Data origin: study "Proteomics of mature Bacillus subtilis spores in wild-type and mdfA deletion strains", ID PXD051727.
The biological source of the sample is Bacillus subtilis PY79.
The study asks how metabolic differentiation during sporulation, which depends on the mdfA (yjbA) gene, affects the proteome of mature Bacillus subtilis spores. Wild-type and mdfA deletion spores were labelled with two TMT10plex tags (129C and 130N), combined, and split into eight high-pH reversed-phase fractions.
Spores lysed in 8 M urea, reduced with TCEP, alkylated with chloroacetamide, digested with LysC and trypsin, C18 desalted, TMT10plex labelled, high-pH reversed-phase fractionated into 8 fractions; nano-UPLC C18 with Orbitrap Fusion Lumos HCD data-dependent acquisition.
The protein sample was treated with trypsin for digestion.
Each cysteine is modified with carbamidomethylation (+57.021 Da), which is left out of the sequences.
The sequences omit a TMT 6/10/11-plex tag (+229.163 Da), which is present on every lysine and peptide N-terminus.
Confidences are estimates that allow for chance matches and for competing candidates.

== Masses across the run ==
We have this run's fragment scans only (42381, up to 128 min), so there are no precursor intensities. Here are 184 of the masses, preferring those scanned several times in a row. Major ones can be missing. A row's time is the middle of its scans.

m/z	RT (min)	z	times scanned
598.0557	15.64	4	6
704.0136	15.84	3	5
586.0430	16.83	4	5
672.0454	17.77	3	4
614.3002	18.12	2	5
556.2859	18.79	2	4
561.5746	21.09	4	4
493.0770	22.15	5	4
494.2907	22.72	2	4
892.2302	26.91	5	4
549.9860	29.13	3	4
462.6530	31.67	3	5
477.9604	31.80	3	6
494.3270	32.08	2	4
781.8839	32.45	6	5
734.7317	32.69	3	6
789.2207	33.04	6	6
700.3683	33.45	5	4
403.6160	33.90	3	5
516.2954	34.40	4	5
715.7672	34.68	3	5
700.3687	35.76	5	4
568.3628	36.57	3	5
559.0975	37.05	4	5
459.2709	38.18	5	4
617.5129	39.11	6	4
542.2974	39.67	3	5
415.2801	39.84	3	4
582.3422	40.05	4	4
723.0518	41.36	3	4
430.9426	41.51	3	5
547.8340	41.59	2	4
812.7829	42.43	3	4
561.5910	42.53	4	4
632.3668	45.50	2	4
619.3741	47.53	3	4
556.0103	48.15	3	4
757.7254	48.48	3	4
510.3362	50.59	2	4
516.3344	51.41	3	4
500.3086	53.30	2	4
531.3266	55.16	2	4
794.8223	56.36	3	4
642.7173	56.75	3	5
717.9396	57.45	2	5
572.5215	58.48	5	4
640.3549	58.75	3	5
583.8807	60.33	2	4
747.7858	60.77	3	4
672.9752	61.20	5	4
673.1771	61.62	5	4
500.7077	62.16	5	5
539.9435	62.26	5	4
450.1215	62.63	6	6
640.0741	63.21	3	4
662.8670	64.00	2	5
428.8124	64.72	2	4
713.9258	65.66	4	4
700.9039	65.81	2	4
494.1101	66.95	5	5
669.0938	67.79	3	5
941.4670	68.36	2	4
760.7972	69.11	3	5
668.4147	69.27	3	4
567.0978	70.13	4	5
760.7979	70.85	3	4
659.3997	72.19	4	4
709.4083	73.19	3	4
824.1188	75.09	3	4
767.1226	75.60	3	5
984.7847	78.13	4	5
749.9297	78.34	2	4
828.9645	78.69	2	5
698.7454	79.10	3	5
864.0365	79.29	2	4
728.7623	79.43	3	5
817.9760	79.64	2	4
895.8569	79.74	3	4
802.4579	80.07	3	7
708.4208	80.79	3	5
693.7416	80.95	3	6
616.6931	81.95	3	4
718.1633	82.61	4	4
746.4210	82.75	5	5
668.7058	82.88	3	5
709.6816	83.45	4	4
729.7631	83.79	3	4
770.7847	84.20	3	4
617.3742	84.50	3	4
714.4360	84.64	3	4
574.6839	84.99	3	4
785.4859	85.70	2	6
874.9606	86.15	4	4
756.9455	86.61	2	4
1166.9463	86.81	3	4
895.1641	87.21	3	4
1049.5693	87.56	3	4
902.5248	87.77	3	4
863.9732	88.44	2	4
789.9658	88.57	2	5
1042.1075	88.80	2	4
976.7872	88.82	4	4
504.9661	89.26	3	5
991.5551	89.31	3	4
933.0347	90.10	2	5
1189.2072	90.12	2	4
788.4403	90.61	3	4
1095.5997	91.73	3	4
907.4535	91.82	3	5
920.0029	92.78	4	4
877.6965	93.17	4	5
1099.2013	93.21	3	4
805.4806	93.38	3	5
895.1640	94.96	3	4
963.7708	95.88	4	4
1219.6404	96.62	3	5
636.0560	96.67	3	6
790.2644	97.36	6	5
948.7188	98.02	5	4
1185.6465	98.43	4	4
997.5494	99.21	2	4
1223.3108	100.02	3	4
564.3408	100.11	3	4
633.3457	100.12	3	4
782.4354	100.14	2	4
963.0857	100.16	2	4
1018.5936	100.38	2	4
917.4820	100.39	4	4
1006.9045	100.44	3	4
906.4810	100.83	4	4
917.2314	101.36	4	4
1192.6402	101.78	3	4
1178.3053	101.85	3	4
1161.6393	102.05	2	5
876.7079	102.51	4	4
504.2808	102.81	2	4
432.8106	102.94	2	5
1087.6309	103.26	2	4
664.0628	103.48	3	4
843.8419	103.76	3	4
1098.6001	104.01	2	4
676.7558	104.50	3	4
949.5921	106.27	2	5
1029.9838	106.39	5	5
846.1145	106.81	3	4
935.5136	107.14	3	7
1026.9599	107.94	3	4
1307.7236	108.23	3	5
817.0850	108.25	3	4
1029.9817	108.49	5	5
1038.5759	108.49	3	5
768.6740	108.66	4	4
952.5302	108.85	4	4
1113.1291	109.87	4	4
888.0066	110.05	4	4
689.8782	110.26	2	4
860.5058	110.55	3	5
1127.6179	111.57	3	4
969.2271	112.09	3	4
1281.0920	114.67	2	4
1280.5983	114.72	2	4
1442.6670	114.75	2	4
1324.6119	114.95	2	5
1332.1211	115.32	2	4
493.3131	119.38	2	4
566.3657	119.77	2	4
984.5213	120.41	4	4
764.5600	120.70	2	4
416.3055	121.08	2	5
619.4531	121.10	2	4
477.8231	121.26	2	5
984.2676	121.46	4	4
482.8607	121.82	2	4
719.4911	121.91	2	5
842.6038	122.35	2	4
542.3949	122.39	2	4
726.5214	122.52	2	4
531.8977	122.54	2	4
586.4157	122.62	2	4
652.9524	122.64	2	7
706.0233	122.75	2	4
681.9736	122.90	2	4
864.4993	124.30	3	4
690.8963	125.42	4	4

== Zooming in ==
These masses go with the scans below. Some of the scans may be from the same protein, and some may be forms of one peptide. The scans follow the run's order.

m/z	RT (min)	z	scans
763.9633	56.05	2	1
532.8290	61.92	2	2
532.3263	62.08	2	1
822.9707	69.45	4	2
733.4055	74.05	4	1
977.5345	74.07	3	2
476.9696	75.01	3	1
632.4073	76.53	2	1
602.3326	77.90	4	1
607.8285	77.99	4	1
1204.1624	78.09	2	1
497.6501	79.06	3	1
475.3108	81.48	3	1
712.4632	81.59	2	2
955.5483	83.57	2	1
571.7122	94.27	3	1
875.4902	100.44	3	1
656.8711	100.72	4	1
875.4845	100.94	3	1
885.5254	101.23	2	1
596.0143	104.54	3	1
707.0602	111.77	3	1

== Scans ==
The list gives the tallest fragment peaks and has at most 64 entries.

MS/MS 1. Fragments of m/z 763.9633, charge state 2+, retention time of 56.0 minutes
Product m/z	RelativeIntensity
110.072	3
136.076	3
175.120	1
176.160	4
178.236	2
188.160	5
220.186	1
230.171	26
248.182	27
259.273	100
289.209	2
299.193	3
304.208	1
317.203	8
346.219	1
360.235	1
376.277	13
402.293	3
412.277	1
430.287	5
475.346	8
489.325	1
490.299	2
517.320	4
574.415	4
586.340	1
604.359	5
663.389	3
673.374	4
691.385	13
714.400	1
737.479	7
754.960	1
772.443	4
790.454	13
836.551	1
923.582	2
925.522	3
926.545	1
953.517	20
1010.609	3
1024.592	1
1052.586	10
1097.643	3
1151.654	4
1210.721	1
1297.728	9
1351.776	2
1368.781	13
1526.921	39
Putative IDs: {"SLSSSVYVVK": "almost certain"}
Ion assignments:
- precursor, 1526.921
- cleaved tag, 230.171
- b7, 953.517
- b6, 790.454
- b5, 691.385
- y1, 376.277
- b8, 1052.586
- b1, 317.203
- y2, 475.346
- y4, 737.479
- b2, 430.287
- b5-18, 673.374
- b3, 517.320
- b6-18, 772.443
- b9, 1151.654
- y3, 574.415
- y8, 1097.643
- y7, 1010.609
- a2, 402.293
- immonium Y, 136.076
- a5, 663.389
- a7, 925.522
- a1, 289.209
- y6, 923.582
- y5, 836.551
- precursor-18^2, 754.960
- b2-18, 412.277
- y9, 1210.721
- b4-18, 586.340
- a8, 1024.592
- a3, 489.325

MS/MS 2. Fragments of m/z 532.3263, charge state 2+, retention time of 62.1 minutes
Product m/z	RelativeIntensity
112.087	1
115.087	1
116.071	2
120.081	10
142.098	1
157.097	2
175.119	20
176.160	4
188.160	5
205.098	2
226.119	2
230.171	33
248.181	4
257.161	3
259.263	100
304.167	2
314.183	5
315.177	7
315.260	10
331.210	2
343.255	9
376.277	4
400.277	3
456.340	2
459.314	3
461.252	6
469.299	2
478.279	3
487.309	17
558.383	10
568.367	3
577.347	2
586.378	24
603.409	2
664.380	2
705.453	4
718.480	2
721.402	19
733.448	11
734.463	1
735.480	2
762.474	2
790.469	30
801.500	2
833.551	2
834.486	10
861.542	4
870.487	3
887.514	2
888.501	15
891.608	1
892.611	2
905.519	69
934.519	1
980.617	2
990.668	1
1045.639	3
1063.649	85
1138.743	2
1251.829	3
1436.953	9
Putative IDs: {"LGSVFGVR": "almost certain"}
Ion assignments:
- precursor, 1063.649
- cleaved tag, 230.171
- b6, 790.469
- b4, 586.378
- y1, 175.119
- y7, 721.402
- b3, 487.309
- b5, 733.448
- a1, 315.260
- a4, 558.383
- immonium F, 120.081
- b1, 343.255
- y4-17, 461.252
- y3-17, 314.183
- a5, 705.453
- a3, 459.314
- y2-17, 257.161
- b4-18, 568.367
- b2, 400.277
- y4, 478.279
- y6, 664.380
- int. VFG, 304.167
- y5, 577.347
- y3, 331.210
- a6, 762.474
- b3-18, 469.299
- immonium R-17, 112.087

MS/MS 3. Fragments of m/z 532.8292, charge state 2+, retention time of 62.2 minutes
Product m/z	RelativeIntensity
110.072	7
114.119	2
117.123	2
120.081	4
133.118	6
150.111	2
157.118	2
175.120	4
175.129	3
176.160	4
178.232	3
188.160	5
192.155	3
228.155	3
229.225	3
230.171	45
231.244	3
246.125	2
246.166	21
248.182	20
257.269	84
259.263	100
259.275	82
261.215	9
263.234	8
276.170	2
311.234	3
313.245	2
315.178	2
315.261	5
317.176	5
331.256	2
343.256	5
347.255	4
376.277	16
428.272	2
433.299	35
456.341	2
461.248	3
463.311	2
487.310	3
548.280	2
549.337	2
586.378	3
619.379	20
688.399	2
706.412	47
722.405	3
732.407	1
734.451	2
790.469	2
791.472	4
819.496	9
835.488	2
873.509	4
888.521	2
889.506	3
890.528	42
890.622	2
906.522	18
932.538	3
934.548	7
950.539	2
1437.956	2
Putative IDs: {"LGSVFGVR via the M+1 peak": "more likely than not"}
Ion assignments:
- cleaved tag, 230.171
- a1, 315.261
- b1, 343.256
- b6 13C, 791.472
- immonium F, 120.081
- y1, 175.120
- b4, 586.378
- b3, 487.310
- y4-17, 461.248
- b6, 790.469

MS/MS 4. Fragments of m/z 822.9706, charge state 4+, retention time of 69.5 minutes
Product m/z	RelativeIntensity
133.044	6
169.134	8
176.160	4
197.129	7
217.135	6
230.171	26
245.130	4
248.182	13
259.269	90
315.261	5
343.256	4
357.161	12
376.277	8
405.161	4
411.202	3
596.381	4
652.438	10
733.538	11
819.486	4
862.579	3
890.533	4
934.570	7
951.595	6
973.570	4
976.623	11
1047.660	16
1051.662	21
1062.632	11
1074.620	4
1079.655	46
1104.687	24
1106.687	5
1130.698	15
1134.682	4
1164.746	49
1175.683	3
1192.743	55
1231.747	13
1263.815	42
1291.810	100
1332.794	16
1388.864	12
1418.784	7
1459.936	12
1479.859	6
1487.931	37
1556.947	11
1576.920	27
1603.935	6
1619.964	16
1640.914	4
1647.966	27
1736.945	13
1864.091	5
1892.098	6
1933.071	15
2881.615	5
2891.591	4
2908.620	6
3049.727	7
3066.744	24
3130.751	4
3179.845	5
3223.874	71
Putative IDs: {"IGIRPGQQIVPVCPFTTM(+15.99)ANEKK via the M+1 peak": "highly likely"}
Ion assignments:
- b10, 1291.810
- b9, 1192.743
- a9, 1164.746
- b8, 1079.655
- a10, 1263.815
- b12, 1487.931
- b13, 1647.966
- y10-64, 1576.920
- cleaved tag, 230.171
- a8, 1051.662
- a13, 1619.964
- y8-64, 1332.794
- y5, 1047.660
- y13-64, 1933.071
- y6-64, 1130.698
- y11-64, 1736.945
- y7-64, 1231.747
- int. PVC, 357.161
- b11, 1388.864
- a12, 1459.936
- y4, 976.623
- y2, 733.538
- b8-17, 1062.632
- b4-17, 652.438
- y1, 376.277
- b7-17, 934.570
- immonium C(cam), 133.044
- y9-64, 1479.859
- b7, 951.595
- b15, 1892.098
- a15, 1864.091
- y22-64, 2881.615
- a1, 315.261
- y10, 1640.914
- int. CPF, 405.161
- b1, 343.256
- int. PGQQ, 411.202
- y3, 862.579

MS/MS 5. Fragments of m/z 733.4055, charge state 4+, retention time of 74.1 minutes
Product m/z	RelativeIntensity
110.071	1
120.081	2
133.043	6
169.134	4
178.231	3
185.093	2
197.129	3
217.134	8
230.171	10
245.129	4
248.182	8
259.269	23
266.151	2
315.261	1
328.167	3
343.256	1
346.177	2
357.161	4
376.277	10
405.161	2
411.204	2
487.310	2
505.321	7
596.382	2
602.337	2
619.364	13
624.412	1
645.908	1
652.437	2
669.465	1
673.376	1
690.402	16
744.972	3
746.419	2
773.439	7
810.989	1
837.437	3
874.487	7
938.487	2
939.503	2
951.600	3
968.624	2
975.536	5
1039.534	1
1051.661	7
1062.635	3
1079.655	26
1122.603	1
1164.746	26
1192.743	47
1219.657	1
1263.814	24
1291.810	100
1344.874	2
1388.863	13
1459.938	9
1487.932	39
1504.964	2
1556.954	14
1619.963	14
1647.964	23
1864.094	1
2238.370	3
Putative IDs: {"IGIRPGQQIVPVCPFTTM(+15.99)ANEK": "almost certain"}
Ion assignments:
- b10, 1291.810
- b9, 1192.743
- b12, 1487.932
- b8, 1079.655
- a9, 1164.746
- a10, 1263.814
- b13, 1647.964
- y4, 690.402
- a13, 1619.963
- y3, 619.364
- b11, 1388.863
- y1, 376.277
- cleaved tag, 230.171
- a12, 1459.938
- int. PF-28, 217.134
- y5-64, 773.439
- y2, 505.321
- y6-64, 874.487
- a8, 1051.661
- immonium C(cam), 133.043
- y7-64, 975.536
- int. PVC, 357.161
- int. VP-28, 169.134
- int. PF, 245.129
- int. VP, 197.129
- b7, 951.600
- int. PFT-18, 328.167
- b8-17, 1062.635
- y5, 837.437
- immonium F, 120.081
- int. CPF, 405.161
- b4-17, 652.437
- int. PFT, 346.177
- y2-18, 487.310
- y3-17, 602.337
- y6, 938.487
- y9-64, 1219.657
- y7, 1039.534
- b4, 669.465
- b1, 343.256
- y4-17, 673.376
- y8-64, 1122.603
- a1, 315.261

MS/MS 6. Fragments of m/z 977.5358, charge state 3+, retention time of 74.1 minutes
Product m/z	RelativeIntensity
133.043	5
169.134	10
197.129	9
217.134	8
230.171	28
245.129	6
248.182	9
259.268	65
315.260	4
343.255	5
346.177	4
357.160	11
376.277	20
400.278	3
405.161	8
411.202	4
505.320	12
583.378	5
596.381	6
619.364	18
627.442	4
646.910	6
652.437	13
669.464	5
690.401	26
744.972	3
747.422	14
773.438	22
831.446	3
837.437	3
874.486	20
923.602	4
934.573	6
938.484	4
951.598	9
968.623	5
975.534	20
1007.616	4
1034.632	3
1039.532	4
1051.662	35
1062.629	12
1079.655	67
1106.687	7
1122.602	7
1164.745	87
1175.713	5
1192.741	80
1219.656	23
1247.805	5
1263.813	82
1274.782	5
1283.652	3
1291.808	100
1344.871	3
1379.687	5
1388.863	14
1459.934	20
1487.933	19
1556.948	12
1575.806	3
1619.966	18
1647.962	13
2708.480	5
The same neutral mass as scan 5, at another charge and at about the same time. Recurring here: scan 5's b13, y1, y2, y3, y4, y5, y6 and y7.
Putative IDs: {"IGIRPGQQIVPVCPFTTM(+15.99)ANEK": "almost certain"}
Ion assignments:
- b10, 1291.808
- a9, 1164.745
- a10, 1263.813
- b9, 1192.741
- b8, 1079.655
- a8, 1051.662
- cleaved tag, 230.171
- y4, 690.401
- y9-64, 1219.656
- y5-64, 773.438
- y7-64, 975.534
- y6-64, 874.486
- y1, 376.277
- a12, 1459.934
- b12, 1487.933
- a13, 1619.966
- y3, 619.364
- b11, 1388.863
- b4-17, 652.437
- b13, 1647.962
- b8-17, 1062.629
- y2, 505.320
- int. PVC, 357.160
- int. VP-28, 169.134
- int. VP, 197.129
- b7, 951.598
- int. PF-28, 217.134
- int. CPF, 405.161
- y8-64, 1122.602
- b7-17, 934.573
- int. PF, 245.129
- b1, 343.255
- b4, 669.464
- y10-64, 1379.687
- b9-17, 1175.713
- immonium C(cam), 133.043
- b10-17, 1274.782
- a1, 315.260
- a7, 923.602
- int. PFT, 346.177
- int. PGQQ, 411.202
- y6, 938.484
- y7, 1039.532
- y5, 837.437
- y9, 1283.652
- b2, 400.278
- y12-64, 1575.806

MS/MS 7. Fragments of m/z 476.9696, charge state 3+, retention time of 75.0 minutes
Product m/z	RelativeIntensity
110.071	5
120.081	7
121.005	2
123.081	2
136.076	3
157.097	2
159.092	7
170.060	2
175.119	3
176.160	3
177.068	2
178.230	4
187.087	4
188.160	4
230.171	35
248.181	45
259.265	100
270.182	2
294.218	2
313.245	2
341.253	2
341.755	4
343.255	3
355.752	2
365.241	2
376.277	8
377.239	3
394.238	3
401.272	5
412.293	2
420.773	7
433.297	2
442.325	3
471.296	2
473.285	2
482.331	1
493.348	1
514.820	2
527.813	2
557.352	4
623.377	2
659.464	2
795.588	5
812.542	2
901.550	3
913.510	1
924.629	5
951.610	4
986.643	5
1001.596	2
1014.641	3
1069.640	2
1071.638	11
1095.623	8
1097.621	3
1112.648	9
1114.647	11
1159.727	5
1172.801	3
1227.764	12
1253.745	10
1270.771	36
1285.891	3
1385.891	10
Putative IDs: no reliable match

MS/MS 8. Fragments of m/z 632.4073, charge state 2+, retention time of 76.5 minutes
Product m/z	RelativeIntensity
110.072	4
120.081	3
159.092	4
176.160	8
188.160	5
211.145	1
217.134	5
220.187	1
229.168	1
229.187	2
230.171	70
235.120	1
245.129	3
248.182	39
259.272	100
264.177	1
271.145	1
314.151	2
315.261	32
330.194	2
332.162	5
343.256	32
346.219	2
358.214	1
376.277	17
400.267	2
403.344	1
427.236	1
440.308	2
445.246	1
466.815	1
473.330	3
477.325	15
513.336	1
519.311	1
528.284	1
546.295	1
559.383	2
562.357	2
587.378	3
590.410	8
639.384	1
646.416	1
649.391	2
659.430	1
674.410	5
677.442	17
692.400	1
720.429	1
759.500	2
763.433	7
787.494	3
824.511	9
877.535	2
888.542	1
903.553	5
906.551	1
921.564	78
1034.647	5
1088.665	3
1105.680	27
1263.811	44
Putative IDs: {"LPFSLTK": "almost certain"}
Ion assignments:
- y6, 921.564
- cleaved tag, 230.171
- precursor, 1263.811
- a1, 315.261
- b1, 343.256
- y4, 677.442
- y1, 376.277
- y2, 477.325
- y5, 824.511
- y3, 590.410
- y6-18, 903.553
- int. PFS, 332.162
- b4, 674.410
- b5, 787.494
- immonium F, 120.081
- b3, 587.378
- int. PFS-18, 314.151
- a5, 759.500
- a3, 559.383
- b2, 440.308
- b6, 888.542
- y4-18, 659.430
- a4, 646.416
- int. PFSL, 445.246
- int. PFSLT, 546.295

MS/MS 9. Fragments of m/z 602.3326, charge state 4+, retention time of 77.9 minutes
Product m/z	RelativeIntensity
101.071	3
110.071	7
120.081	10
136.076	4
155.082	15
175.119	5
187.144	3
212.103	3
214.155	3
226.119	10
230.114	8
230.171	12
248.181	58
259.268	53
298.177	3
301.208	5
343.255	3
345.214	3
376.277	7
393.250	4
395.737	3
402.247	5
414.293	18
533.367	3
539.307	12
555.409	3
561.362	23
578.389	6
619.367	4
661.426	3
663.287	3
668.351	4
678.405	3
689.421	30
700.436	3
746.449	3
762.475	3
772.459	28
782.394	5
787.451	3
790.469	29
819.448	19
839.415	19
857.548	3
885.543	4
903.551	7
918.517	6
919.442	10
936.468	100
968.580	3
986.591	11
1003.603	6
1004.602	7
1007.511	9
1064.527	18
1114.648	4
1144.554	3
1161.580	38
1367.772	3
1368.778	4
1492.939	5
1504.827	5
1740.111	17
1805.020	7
Putative IDs: {"ALFQTLTQLPGAPGNEHQVR": "almost certain"}
Ion assignments:
- y8, 936.468
- y11, 1161.580
- b4, 689.421
- b5, 790.469
- b5-18, 772.459
- b3, 561.362
- y7, 839.415
- y10, 1064.527
- b2, 414.293
- int. PG, 155.082
- cleaved tag, 230.171
- y4, 539.307
- b7-18, 986.591
- int. PGA, 226.119
- immonium F, 120.081
- y8-17, 919.442
- y9, 1007.511
- int. QT, 230.114
- b7, 1004.602
- immonium H, 110.071
- b6, 903.551
- y1, 175.119
- y3, 402.247
- y6, 782.394
- b1, 301.208
- y5, 668.351
- b6-18, 885.543
- b8-18, 1114.648
- y11-17, 1144.554
- a4, 661.426
- a3, 533.367
- a5, 762.475
- immonium Q, 101.071
- int. QT-18, 212.103
- int. PGNEHQ, 663.287

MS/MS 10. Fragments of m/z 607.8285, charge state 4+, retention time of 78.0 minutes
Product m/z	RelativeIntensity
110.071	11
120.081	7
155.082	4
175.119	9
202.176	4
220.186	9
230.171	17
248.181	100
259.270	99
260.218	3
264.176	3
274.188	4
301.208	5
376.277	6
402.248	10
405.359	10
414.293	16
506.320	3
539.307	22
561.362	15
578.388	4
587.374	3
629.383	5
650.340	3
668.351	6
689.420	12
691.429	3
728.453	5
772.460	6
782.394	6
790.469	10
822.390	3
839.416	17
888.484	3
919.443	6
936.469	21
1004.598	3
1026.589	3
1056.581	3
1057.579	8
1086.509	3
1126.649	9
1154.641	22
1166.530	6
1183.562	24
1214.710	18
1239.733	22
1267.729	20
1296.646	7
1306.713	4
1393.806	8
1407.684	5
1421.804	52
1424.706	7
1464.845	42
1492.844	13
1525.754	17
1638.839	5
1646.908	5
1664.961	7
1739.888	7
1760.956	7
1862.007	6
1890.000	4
Putative IDs: none found

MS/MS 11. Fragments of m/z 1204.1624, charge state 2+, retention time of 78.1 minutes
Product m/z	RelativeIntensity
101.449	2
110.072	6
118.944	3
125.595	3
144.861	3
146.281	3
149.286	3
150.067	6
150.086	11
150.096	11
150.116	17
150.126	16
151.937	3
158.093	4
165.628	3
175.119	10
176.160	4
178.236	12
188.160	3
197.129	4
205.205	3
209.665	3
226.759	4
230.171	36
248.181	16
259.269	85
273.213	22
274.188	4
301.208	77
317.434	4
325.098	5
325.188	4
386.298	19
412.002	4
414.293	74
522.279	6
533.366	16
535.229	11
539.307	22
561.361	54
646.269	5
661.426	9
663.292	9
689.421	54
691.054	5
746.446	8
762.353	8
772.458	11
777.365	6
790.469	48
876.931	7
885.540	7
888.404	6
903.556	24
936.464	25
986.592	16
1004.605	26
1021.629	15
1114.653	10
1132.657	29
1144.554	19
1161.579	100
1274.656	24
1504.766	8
Putative IDs: {"ALFQTLTQLPGAPGNEHQVR via the M+1 peak": "almost certain"}
Ion assignments:
- y11, 1161.579
- b1, 301.208
- b2, 414.293
- b3, 561.361
- b4, 689.421
- b5, 790.469
- cleaved tag, 230.171
- b8, 1132.657
- b7, 1004.605
- y8, 936.464
- y12, 1274.656
- b6, 903.556
- y4, 539.307
- a1, 273.213
- y11-17, 1144.554
- a2, 386.298
- a3, 533.366
- b7-18, 986.592
- int. PGNEH, 535.229
- b5-18, 772.458
- b8-18, 1114.653
- y1, 175.119
- a4, 661.426
- b6-18, 885.540
- y4-17, 522.279
- immonium H, 110.072
- y2, 274.188
- y1-17, 158.093

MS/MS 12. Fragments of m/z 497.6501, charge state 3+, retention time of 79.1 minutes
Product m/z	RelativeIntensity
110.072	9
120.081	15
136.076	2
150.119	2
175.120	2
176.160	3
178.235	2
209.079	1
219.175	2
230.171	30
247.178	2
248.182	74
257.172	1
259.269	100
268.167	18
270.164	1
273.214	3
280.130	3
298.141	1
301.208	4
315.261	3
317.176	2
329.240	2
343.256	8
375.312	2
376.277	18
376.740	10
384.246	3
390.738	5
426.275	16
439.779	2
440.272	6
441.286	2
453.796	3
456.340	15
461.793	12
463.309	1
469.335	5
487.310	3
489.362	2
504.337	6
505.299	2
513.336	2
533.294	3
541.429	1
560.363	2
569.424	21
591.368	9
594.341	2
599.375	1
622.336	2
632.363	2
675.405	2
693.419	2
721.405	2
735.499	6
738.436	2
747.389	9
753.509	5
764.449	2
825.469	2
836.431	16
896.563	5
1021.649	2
Putative IDs: {"ILLPSFSQK": "almost certain"}
Ion assignments:
- cleaved tag, 230.171
- b3, 569.424
- y1, 376.277
- b2, 456.340
- immonium F, 120.081
- y3, 591.368
- b1, 343.256
- b5-18, 735.499
- y2, 504.337
- b5, 753.509
- y2-17, 487.310
- a1, 315.261
- y4-17, 721.405
- y4, 738.436
- y5, 825.469
- a3, 541.429

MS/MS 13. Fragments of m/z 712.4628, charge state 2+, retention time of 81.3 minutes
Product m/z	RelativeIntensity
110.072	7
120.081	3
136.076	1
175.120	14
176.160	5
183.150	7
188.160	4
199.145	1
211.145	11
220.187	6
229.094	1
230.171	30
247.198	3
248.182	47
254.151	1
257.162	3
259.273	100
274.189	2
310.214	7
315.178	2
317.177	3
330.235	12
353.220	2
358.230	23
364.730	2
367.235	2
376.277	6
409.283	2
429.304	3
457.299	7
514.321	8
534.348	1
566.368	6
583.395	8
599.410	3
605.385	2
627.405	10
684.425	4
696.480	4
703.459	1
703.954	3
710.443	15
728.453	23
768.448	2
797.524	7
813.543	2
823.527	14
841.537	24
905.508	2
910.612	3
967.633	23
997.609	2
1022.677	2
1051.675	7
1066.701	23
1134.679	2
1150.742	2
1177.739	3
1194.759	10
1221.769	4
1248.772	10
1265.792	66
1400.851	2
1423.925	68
Putative IDs: {"QVGLTLPLVVR": "almost certain"}
Ion assignments:
- precursor, 1423.925
- cleaved tag, 230.171
- b6, 841.537
- y10, 1066.701
- b1, 358.230
- y9, 967.633
- b5, 728.453
- b5-18, 710.443
- y1, 175.120
- b6-18, 823.527
- a1, 330.235
- b4, 627.405
- b3, 514.321
- y5, 583.395
- int. PLV, 310.214
- b8, 1051.675
- y7, 797.524
- b2, 457.299
- y5-17, 566.368
- y6, 696.480
- a2, 429.304
- y8, 910.612
- y2-17, 257.162
- precursor-17^2, 703.954
- a4, 599.410
- y2, 274.189
- int. PLVV, 409.283
- b9, 1150.742
- a6, 813.543
- precursor-18^2, 703.459

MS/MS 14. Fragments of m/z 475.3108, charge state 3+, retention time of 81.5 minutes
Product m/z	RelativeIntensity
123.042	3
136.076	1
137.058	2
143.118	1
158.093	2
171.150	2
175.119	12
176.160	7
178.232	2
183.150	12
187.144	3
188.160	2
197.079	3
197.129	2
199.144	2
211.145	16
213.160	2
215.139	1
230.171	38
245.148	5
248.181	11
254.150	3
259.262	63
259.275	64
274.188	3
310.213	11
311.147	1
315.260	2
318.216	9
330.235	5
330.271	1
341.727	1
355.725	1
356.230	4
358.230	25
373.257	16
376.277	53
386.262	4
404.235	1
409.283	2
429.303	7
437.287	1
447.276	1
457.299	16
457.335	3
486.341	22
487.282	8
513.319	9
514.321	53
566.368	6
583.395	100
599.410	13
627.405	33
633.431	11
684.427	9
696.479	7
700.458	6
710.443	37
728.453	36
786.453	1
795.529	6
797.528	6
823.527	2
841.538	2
The same neutral mass as scan 13, in a different charge state and at about the same time. Recurring here: scan 13's b4, b5, b6, y1, y2, y5, y6 and y7.
Putative IDs: {"QVGLTLPLVVR": "almost certain"}
Ion assignments:
- y5, 583.395
- b3, 514.321
- cleaved tag, 230.171
- b5-18, 710.443
- b5, 728.453
- b4, 627.405
- b1, 358.230
- y4, 486.341
- b2, 457.299
- y3, 373.257
- int. LP, 211.145
- a4, 599.410
- int. LP-28, 183.150
- y1, 175.119
- int. PLV, 310.213
- y6, 696.479
- a2, 429.303
- y5-17, 566.368
- a5, 700.458
- y7, 797.528
- a1, 330.235
- y3-17, 356.230
- y2, 274.188
- int. LT-28, 187.144
- int. VV, 199.144
- b6-18, 823.527
- int. LV, 213.160
- int. VV-28, 171.150
- y1-17, 158.093
- int. PLVV, 409.283
- b6, 841.538
- int. LT-18, 197.129
- int. LT, 215.139

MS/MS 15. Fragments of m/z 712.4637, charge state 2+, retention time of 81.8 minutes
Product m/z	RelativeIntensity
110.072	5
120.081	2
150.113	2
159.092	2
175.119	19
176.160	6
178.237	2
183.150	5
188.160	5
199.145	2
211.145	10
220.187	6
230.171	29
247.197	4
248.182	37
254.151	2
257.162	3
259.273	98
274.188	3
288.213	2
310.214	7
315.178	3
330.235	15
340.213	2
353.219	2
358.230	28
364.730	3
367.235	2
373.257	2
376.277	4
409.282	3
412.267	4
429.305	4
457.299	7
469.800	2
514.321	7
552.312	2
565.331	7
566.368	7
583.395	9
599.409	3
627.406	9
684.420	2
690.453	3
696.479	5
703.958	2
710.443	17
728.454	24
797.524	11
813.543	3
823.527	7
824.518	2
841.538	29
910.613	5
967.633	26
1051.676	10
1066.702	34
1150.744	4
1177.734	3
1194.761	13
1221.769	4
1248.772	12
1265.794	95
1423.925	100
Same precursor as scan 13 and at about the same time. Recurring here: scan 13's y1, y2, y5, y6, y7, y8, y9 and y10.
Putative IDs: {"QVGLTLPLVVR": "almost certain"}
Ion assignments:
- precursor, 1423.925
- y10, 1066.702
- b6, 841.538
- cleaved tag, 230.171
- b1, 358.230
- y9, 967.633
- b5, 728.454
- y1, 175.119
- b5-18, 710.443
- a1, 330.235
- y7, 797.524
- b8, 1051.676
- b4, 627.406
- y5, 583.395
- b6-18, 823.527
- b3, 514.321
- b2, 457.299
- y5-17, 566.368
- int. PLV, 310.214
- y8, 910.613
- y6, 696.479
- b9, 1150.744
- a2, 429.305
- y2-17, 257.162
- a4, 599.409
- y2, 274.188
- a6, 813.543
- int. PLVV, 409.282
- y3, 373.257
- b6-17, 824.518
- precursor-17^2, 703.958

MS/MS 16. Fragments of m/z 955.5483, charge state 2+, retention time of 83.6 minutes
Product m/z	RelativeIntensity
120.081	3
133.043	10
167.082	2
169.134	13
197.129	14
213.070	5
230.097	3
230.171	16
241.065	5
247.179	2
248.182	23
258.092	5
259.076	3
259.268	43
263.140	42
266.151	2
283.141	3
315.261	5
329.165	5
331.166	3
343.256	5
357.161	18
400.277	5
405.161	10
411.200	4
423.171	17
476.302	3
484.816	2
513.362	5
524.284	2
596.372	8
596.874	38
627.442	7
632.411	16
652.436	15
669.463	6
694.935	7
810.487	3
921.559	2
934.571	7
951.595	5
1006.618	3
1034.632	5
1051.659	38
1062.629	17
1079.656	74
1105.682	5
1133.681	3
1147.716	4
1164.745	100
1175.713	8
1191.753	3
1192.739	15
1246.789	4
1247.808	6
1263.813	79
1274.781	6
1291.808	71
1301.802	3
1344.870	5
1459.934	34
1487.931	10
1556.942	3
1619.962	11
Against scan 6, the neutral mass is about 1020.50 Da lighter. The peaks in common include scan 6's b1, b2, b4, b7, b8, b9, b10 and b12.
Putative IDs: {"IGIRPGQQIVPVCPF": "almost certain"}
Ion assignments:
- a9, 1164.745
- a10, 1263.813
- b8, 1079.656
- b10, 1291.808
- y2, 263.140
- a8, 1051.659
- b9^2, 596.874
- a12, 1459.934
- int. PVC, 357.161
- y3, 423.171
- b8-17, 1062.629
- cleaved tag, 230.171
- b4-17, 652.436
- b9, 1192.739
- int. VP, 197.129
- int. VP-28, 169.134
- b12, 1487.931
- immonium C(cam), 133.043
- y3-18, 405.161
- b9-17, 1175.713
- b11^2, 694.935
- b7-17, 934.571
- b10-17, 1274.781
- b4, 669.463
- b2, 400.277
- b7, 951.595
- b1, 343.256
- a1, 315.261
- int. CP, 258.092
- b3, 513.362
- int. PGQQ, 411.200
- b7^2, 476.302
- immonium F, 120.081
- int. PGQ, 283.141
- int. CP-28, 230.097
- int. PGQQI, 524.284

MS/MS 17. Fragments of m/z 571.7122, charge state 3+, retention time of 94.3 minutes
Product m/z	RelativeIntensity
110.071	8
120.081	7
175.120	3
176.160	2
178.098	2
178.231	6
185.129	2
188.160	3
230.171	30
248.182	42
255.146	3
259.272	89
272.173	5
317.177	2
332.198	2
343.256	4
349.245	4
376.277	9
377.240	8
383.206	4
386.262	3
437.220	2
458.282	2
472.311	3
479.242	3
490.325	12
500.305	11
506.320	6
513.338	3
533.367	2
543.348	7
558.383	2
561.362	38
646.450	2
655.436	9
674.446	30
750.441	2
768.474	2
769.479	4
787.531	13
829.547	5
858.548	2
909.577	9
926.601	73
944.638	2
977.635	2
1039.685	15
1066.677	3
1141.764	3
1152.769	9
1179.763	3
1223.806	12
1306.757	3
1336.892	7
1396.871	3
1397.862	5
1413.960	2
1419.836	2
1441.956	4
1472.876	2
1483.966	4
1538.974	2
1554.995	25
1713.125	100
Putative IDs: {"FLALLPSLKPR": "almost certain"}
Ion assignments:
- precursor, 1713.125
- y6, 926.601
- b3, 561.362
- b4, 674.446
- cleaved tag, 230.171
- y7, 1039.685
- b5, 787.531
- y9, 1223.806
- b2, 490.325
- y6-17, 909.577
- y8, 1152.769
- int. PSLK, 655.436
- b1, 377.240
- y10, 1336.892
- b3-18, 543.348
- immonium F, 120.081
- y2, 272.173
- y5, 829.547
- a1, 349.245
- b9, 1441.956
- y1, 175.120
- y2-17, 255.146
- b2-18, 472.311
- int. SLK, 558.383
- a4, 646.450
- a3, 533.367
- a9, 1413.960

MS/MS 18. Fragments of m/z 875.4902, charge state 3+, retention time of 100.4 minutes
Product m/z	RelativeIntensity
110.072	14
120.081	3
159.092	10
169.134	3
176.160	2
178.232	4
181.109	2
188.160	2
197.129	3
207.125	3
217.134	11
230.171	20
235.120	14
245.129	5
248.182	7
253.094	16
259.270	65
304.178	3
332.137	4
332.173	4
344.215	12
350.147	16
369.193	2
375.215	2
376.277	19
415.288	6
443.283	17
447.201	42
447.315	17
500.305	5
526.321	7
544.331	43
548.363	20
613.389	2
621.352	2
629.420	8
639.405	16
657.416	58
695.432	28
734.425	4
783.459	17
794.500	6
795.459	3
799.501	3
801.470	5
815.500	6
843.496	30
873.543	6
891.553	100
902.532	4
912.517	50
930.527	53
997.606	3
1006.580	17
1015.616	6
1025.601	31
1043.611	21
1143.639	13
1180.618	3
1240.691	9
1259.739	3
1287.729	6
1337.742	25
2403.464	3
Putative IDs: {"NVTIWSLPFPPHDPVFTAK": "almost certain"}
Ion assignments:
- y6, 891.553
- b4, 657.416
- b6, 930.527
- b6-18, 912.517
- b3, 544.331
- int. PPHD, 447.201
- b7-18, 1025.601
- b5, 843.496
- y4, 695.432
- y10, 1337.742
- b7, 1043.611
- cleaved tag, 230.171
- y3, 548.363
- y1, 376.277
- y2, 447.315
- y7, 1006.580
- b2, 443.283
- int. HD, 253.094
- int. PHD, 350.147
- b4-18, 639.405
- immonium H, 110.072
- int. PH, 235.120
- y8, 1143.639
- b1, 344.215
- int. PF-28, 217.134
- immonium W, 159.092
- y9, 1240.691
- a4, 629.420
- b3-18, 526.321
- a7, 1015.616
- a5, 815.500
- a2, 415.288
- b9, 1287.729
- y5, 794.500
- y6-18, 873.543
- int. PF, 245.129
- a6, 902.532
- int. PPH, 332.173
- int. PV-28, 169.134
- immonium F, 120.081
- a9, 1259.739
- int. PV, 197.129
- int. PH-28, 207.125

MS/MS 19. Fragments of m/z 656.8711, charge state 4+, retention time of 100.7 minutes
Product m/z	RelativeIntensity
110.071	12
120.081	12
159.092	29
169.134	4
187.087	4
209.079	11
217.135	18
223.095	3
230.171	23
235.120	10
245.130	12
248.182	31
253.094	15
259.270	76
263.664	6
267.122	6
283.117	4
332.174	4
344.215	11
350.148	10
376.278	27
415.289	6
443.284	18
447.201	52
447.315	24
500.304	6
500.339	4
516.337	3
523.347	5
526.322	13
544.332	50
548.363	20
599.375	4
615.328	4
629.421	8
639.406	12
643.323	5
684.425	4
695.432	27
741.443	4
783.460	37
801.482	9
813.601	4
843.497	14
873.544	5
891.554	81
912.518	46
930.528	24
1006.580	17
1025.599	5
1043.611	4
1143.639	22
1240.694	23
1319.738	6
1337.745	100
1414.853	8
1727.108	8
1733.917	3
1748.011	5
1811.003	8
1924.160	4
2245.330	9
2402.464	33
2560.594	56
Same neutral mass as scan 18, in a different charge state and at about the same time. Shared peaks include that scan's y2, y3, y4, y6, y7, y8, y9 and y10.
Putative IDs: {"NVTIWSLPFPPHDPVFTAK": "almost certain"}
Ion assignments:
- y10, 1337.745
- y6, 891.554
- int. PPHD, 447.201
- b3, 544.332
- b6-18, 912.518
- immonium W, 159.092
- y1, 376.278
- y4, 695.432
- b6, 930.528
- y2, 447.315
- y9, 1240.694
- cleaved tag, 230.171
- y8, 1143.639
- y3, 548.363
- int. PF-28, 217.135
- b2, 443.284
- y7, 1006.580
- int. HD, 253.094
- b5, 843.497
- b3-18, 526.322
- b4-18, 639.406
- int. PF, 245.130
- immonium H, 110.071
- immonium F, 120.081
- b1, 344.215
- int. PHD, 350.148
- int. PH, 235.120
- y10-18, 1319.738
- a2, 415.289
- y6-18, 873.544
- b7-18, 1025.599
- int. PPHDPV, 643.323
- b7, 1043.611
- int. PPH, 332.174
- b13, 1733.917
- a3, 516.337

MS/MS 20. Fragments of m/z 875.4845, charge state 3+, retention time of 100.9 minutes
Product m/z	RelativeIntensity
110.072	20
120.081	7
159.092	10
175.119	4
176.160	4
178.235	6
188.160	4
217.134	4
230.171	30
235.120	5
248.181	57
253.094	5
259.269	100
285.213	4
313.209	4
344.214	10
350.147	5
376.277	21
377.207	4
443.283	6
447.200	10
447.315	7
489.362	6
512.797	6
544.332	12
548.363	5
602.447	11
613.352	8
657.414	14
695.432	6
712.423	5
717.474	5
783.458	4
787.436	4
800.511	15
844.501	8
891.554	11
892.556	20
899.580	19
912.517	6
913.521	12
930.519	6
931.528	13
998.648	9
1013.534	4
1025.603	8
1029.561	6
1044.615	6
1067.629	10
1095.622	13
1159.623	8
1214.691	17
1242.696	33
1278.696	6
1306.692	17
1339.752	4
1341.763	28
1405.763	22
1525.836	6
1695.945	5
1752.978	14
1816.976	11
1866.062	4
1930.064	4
Same precursor as scan 18 and at about the same time. The peaks in common include that scan's b2, b3, b4, y1, y2, y3, y4 and y6.
Putative IDs: {"NVTIWSLPFPPHDPVFTAK": "highly likely"}
Ion assignments:
- cleaved tag, 230.171
- y1, 376.277
- immonium H, 110.072
- b4, 657.414
- b3, 544.332
- y6, 891.554
- immonium W, 159.092
- int. PPHD, 447.200
- b1, 344.214
- b7-18, 1025.603
- immonium F, 120.081
- y2, 447.315
- y4, 695.432
- b6-18, 912.517
- b2, 443.283
- int. PHD, 350.147
- y3, 548.363
- b15, 1930.064

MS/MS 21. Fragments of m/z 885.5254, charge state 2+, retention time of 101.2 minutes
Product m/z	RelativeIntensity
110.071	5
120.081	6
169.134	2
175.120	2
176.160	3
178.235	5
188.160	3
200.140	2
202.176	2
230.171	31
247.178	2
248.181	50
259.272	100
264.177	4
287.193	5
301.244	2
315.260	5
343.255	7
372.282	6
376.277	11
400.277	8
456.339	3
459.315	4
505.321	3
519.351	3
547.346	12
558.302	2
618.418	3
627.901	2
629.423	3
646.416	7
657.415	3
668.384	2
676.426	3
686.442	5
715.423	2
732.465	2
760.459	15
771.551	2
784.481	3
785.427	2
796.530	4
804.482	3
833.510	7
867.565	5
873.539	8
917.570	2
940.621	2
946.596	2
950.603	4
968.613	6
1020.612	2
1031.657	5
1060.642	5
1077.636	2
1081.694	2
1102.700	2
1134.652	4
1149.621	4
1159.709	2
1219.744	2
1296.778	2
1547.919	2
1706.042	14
Putative IDs: {"GIFVNIFGGIM(+15.99)K": "almost certain"}
Ion assignments:
- cleaved tag, 230.171
- b5, 760.459
- b3, 547.346
- y1, 376.277
- b6, 873.539
- b2, 400.277
- b4, 646.416
- y6-64, 833.510
- a2, 372.282
- immonium F, 120.081
- y5-64, 686.442
- y8-64, 1060.642
- b1, 287.193
- y2-64, 459.315
- b9, 1134.652
- a3, 519.351
- a4, 618.418
- y4-64, 629.423
- y7-64, 946.596
- a5, 732.465
- y9-64, 1159.709
- b7, 1020.612
- b8, 1077.636

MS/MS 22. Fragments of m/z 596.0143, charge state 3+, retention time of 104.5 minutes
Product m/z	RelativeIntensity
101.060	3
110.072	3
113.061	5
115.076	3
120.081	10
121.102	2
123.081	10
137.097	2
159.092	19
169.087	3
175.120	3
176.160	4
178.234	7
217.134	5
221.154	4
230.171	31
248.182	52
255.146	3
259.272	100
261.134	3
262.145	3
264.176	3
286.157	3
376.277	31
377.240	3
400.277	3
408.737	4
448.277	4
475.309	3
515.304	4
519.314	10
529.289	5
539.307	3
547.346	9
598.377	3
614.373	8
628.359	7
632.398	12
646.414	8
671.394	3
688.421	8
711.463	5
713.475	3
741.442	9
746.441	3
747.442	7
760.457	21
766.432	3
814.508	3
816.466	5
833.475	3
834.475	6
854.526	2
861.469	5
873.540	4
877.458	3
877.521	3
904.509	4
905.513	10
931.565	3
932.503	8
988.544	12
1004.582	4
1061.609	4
Relative to scan 21, this peptide measures about 15.98 Da heavier. Recurring here: that scan's b2, b3, b4, b5, b6 and y1.
Putative IDs: {"GIFVNIFGGIM(+31.99)K": "highly likely"}
Ion assignments:
- cleaved tag, 230.171
- y1, 376.277
- b5, 760.457
- immonium F, 120.081
- b3, 547.346
- b4, 646.414
- b6, 873.540
- y2, 539.307
- y5, 766.432
- b2, 400.277

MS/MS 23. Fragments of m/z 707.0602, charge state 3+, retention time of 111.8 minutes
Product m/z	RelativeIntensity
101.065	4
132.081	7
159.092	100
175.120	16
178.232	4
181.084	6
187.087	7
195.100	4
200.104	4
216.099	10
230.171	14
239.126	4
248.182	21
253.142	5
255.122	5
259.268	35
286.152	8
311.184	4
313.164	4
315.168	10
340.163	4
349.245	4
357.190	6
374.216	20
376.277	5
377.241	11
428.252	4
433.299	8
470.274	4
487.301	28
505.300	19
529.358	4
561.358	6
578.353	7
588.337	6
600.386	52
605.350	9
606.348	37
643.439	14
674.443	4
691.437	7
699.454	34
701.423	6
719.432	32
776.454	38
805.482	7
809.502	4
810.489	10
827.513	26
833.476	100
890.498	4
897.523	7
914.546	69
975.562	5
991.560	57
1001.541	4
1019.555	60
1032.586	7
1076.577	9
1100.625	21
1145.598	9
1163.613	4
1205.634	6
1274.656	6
Putative IDs: {"FQTLGGWWSQVLLAQR": "almost certain"}
Ion assignments:
- b6, 833.476
- immonium W, 159.092
- y8, 914.546
- b7, 1019.555
- a7, 991.560
- y5, 600.386
- b5, 776.454
- b3, 606.348
- y6, 699.454
- b4, 719.432
- y4, 487.301
- y7, 827.513
- y9, 1100.625
- y3, 374.216
- b2, 505.300
- y1, 175.120
- cleaved tag, 230.171
- b1, 377.241
- int. SQ, 216.099
- y7-17, 810.489
- int. SQV, 315.168
- y2-17, 286.152
- a4, 691.437
- a3, 578.353
- a6, 805.482
- y8-17, 897.523
- b8, 1205.634
- b4-18, 701.423
- y3-17, 357.190
- b3-18, 588.337
- b9-18, 1274.656
- y4-17, 470.274
- int. SQVL, 428.252
- int. AQ, 200.104
- b7-18, 1001.541
- a1, 349.245

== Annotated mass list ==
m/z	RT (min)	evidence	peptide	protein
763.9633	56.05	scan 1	SLSSSVYVVK	sucC
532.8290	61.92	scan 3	LGSVFGVR via the M+1 peak (uncertain)	ytoP, if the peptide is right
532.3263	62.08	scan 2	LGSVFGVR	ytoP
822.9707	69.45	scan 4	IGIRPGQQIVPVCPFTTM(+15.99)ANEKK via the M+1 peak	ytoP
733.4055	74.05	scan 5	IGIRPGQQIVPVCPFTTM(+15.99)ANEK	ytoP
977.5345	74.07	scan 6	IGIRPGQQIVPVCPFTTM(+15.99)ANEK	ytoP
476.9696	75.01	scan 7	no label	-
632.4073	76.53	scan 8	LPFSLTK	ypvA
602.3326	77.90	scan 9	ALFQTLTQLPGAPGNEHQVR	ytoP
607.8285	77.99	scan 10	no label	-
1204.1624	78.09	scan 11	ALFQTLTQLPGAPGNEHQVR via the M+1 peak	ytoP
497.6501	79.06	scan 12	ILLPSFSQK	cypB
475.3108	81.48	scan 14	QVGLTLPLVVR	sucC
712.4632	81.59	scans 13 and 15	QVGLTLPLVVR	sucC
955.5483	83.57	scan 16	IGIRPGQQIVPVCPF	ytoP
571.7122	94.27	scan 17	FLALLPSLKPR	cypB
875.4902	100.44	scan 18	NVTIWSLPFPPHDPVFTAK	ypvA
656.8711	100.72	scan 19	NVTIWSLPFPPHDPVFTAK	ypvA
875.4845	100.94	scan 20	NVTIWSLPFPPHDPVFTAK	ypvA
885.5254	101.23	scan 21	GIFVNIFGGIM(+15.99)K	sucC
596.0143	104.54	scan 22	GIFVNIFGGIM(+31.99)K	sucC
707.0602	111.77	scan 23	FQTLGGWWSQVLLAQR	ytoP

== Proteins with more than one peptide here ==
- Scans 1, 13, 14, 15, 21 and 22: 3 peptides of Succinate--CoA ligase [ADP-forming] subunit beta (sucC, P80886). These scans cover residues 37-46, 313-324 and 338-348 of its 385 residues.
- Scans 2, 4, 5, 6, 9, 11, 16 and 23: 6 peptides of Putative aminopeptidase YtoP (ytoP, O34924). These scans cover residues 7-26, 45-52, 85-100 and 151-173 of its 357 residues. Scan 3 may belong here too.
- Scans 8, 18, 19 and 20: 2 peptides of Probable ATP-dependent helicase YpvA (ypvA, P50831). These scans cover residues 6-12 and 559-577 of its 641 residues.
- Scans 12 and 17: 2 peptides of Bifunctional cytochrome P450/NADPH--P450 reductase 2 (cypB, O08336). These scans cover residues 104-112 and 822-832 of its 1054 residues.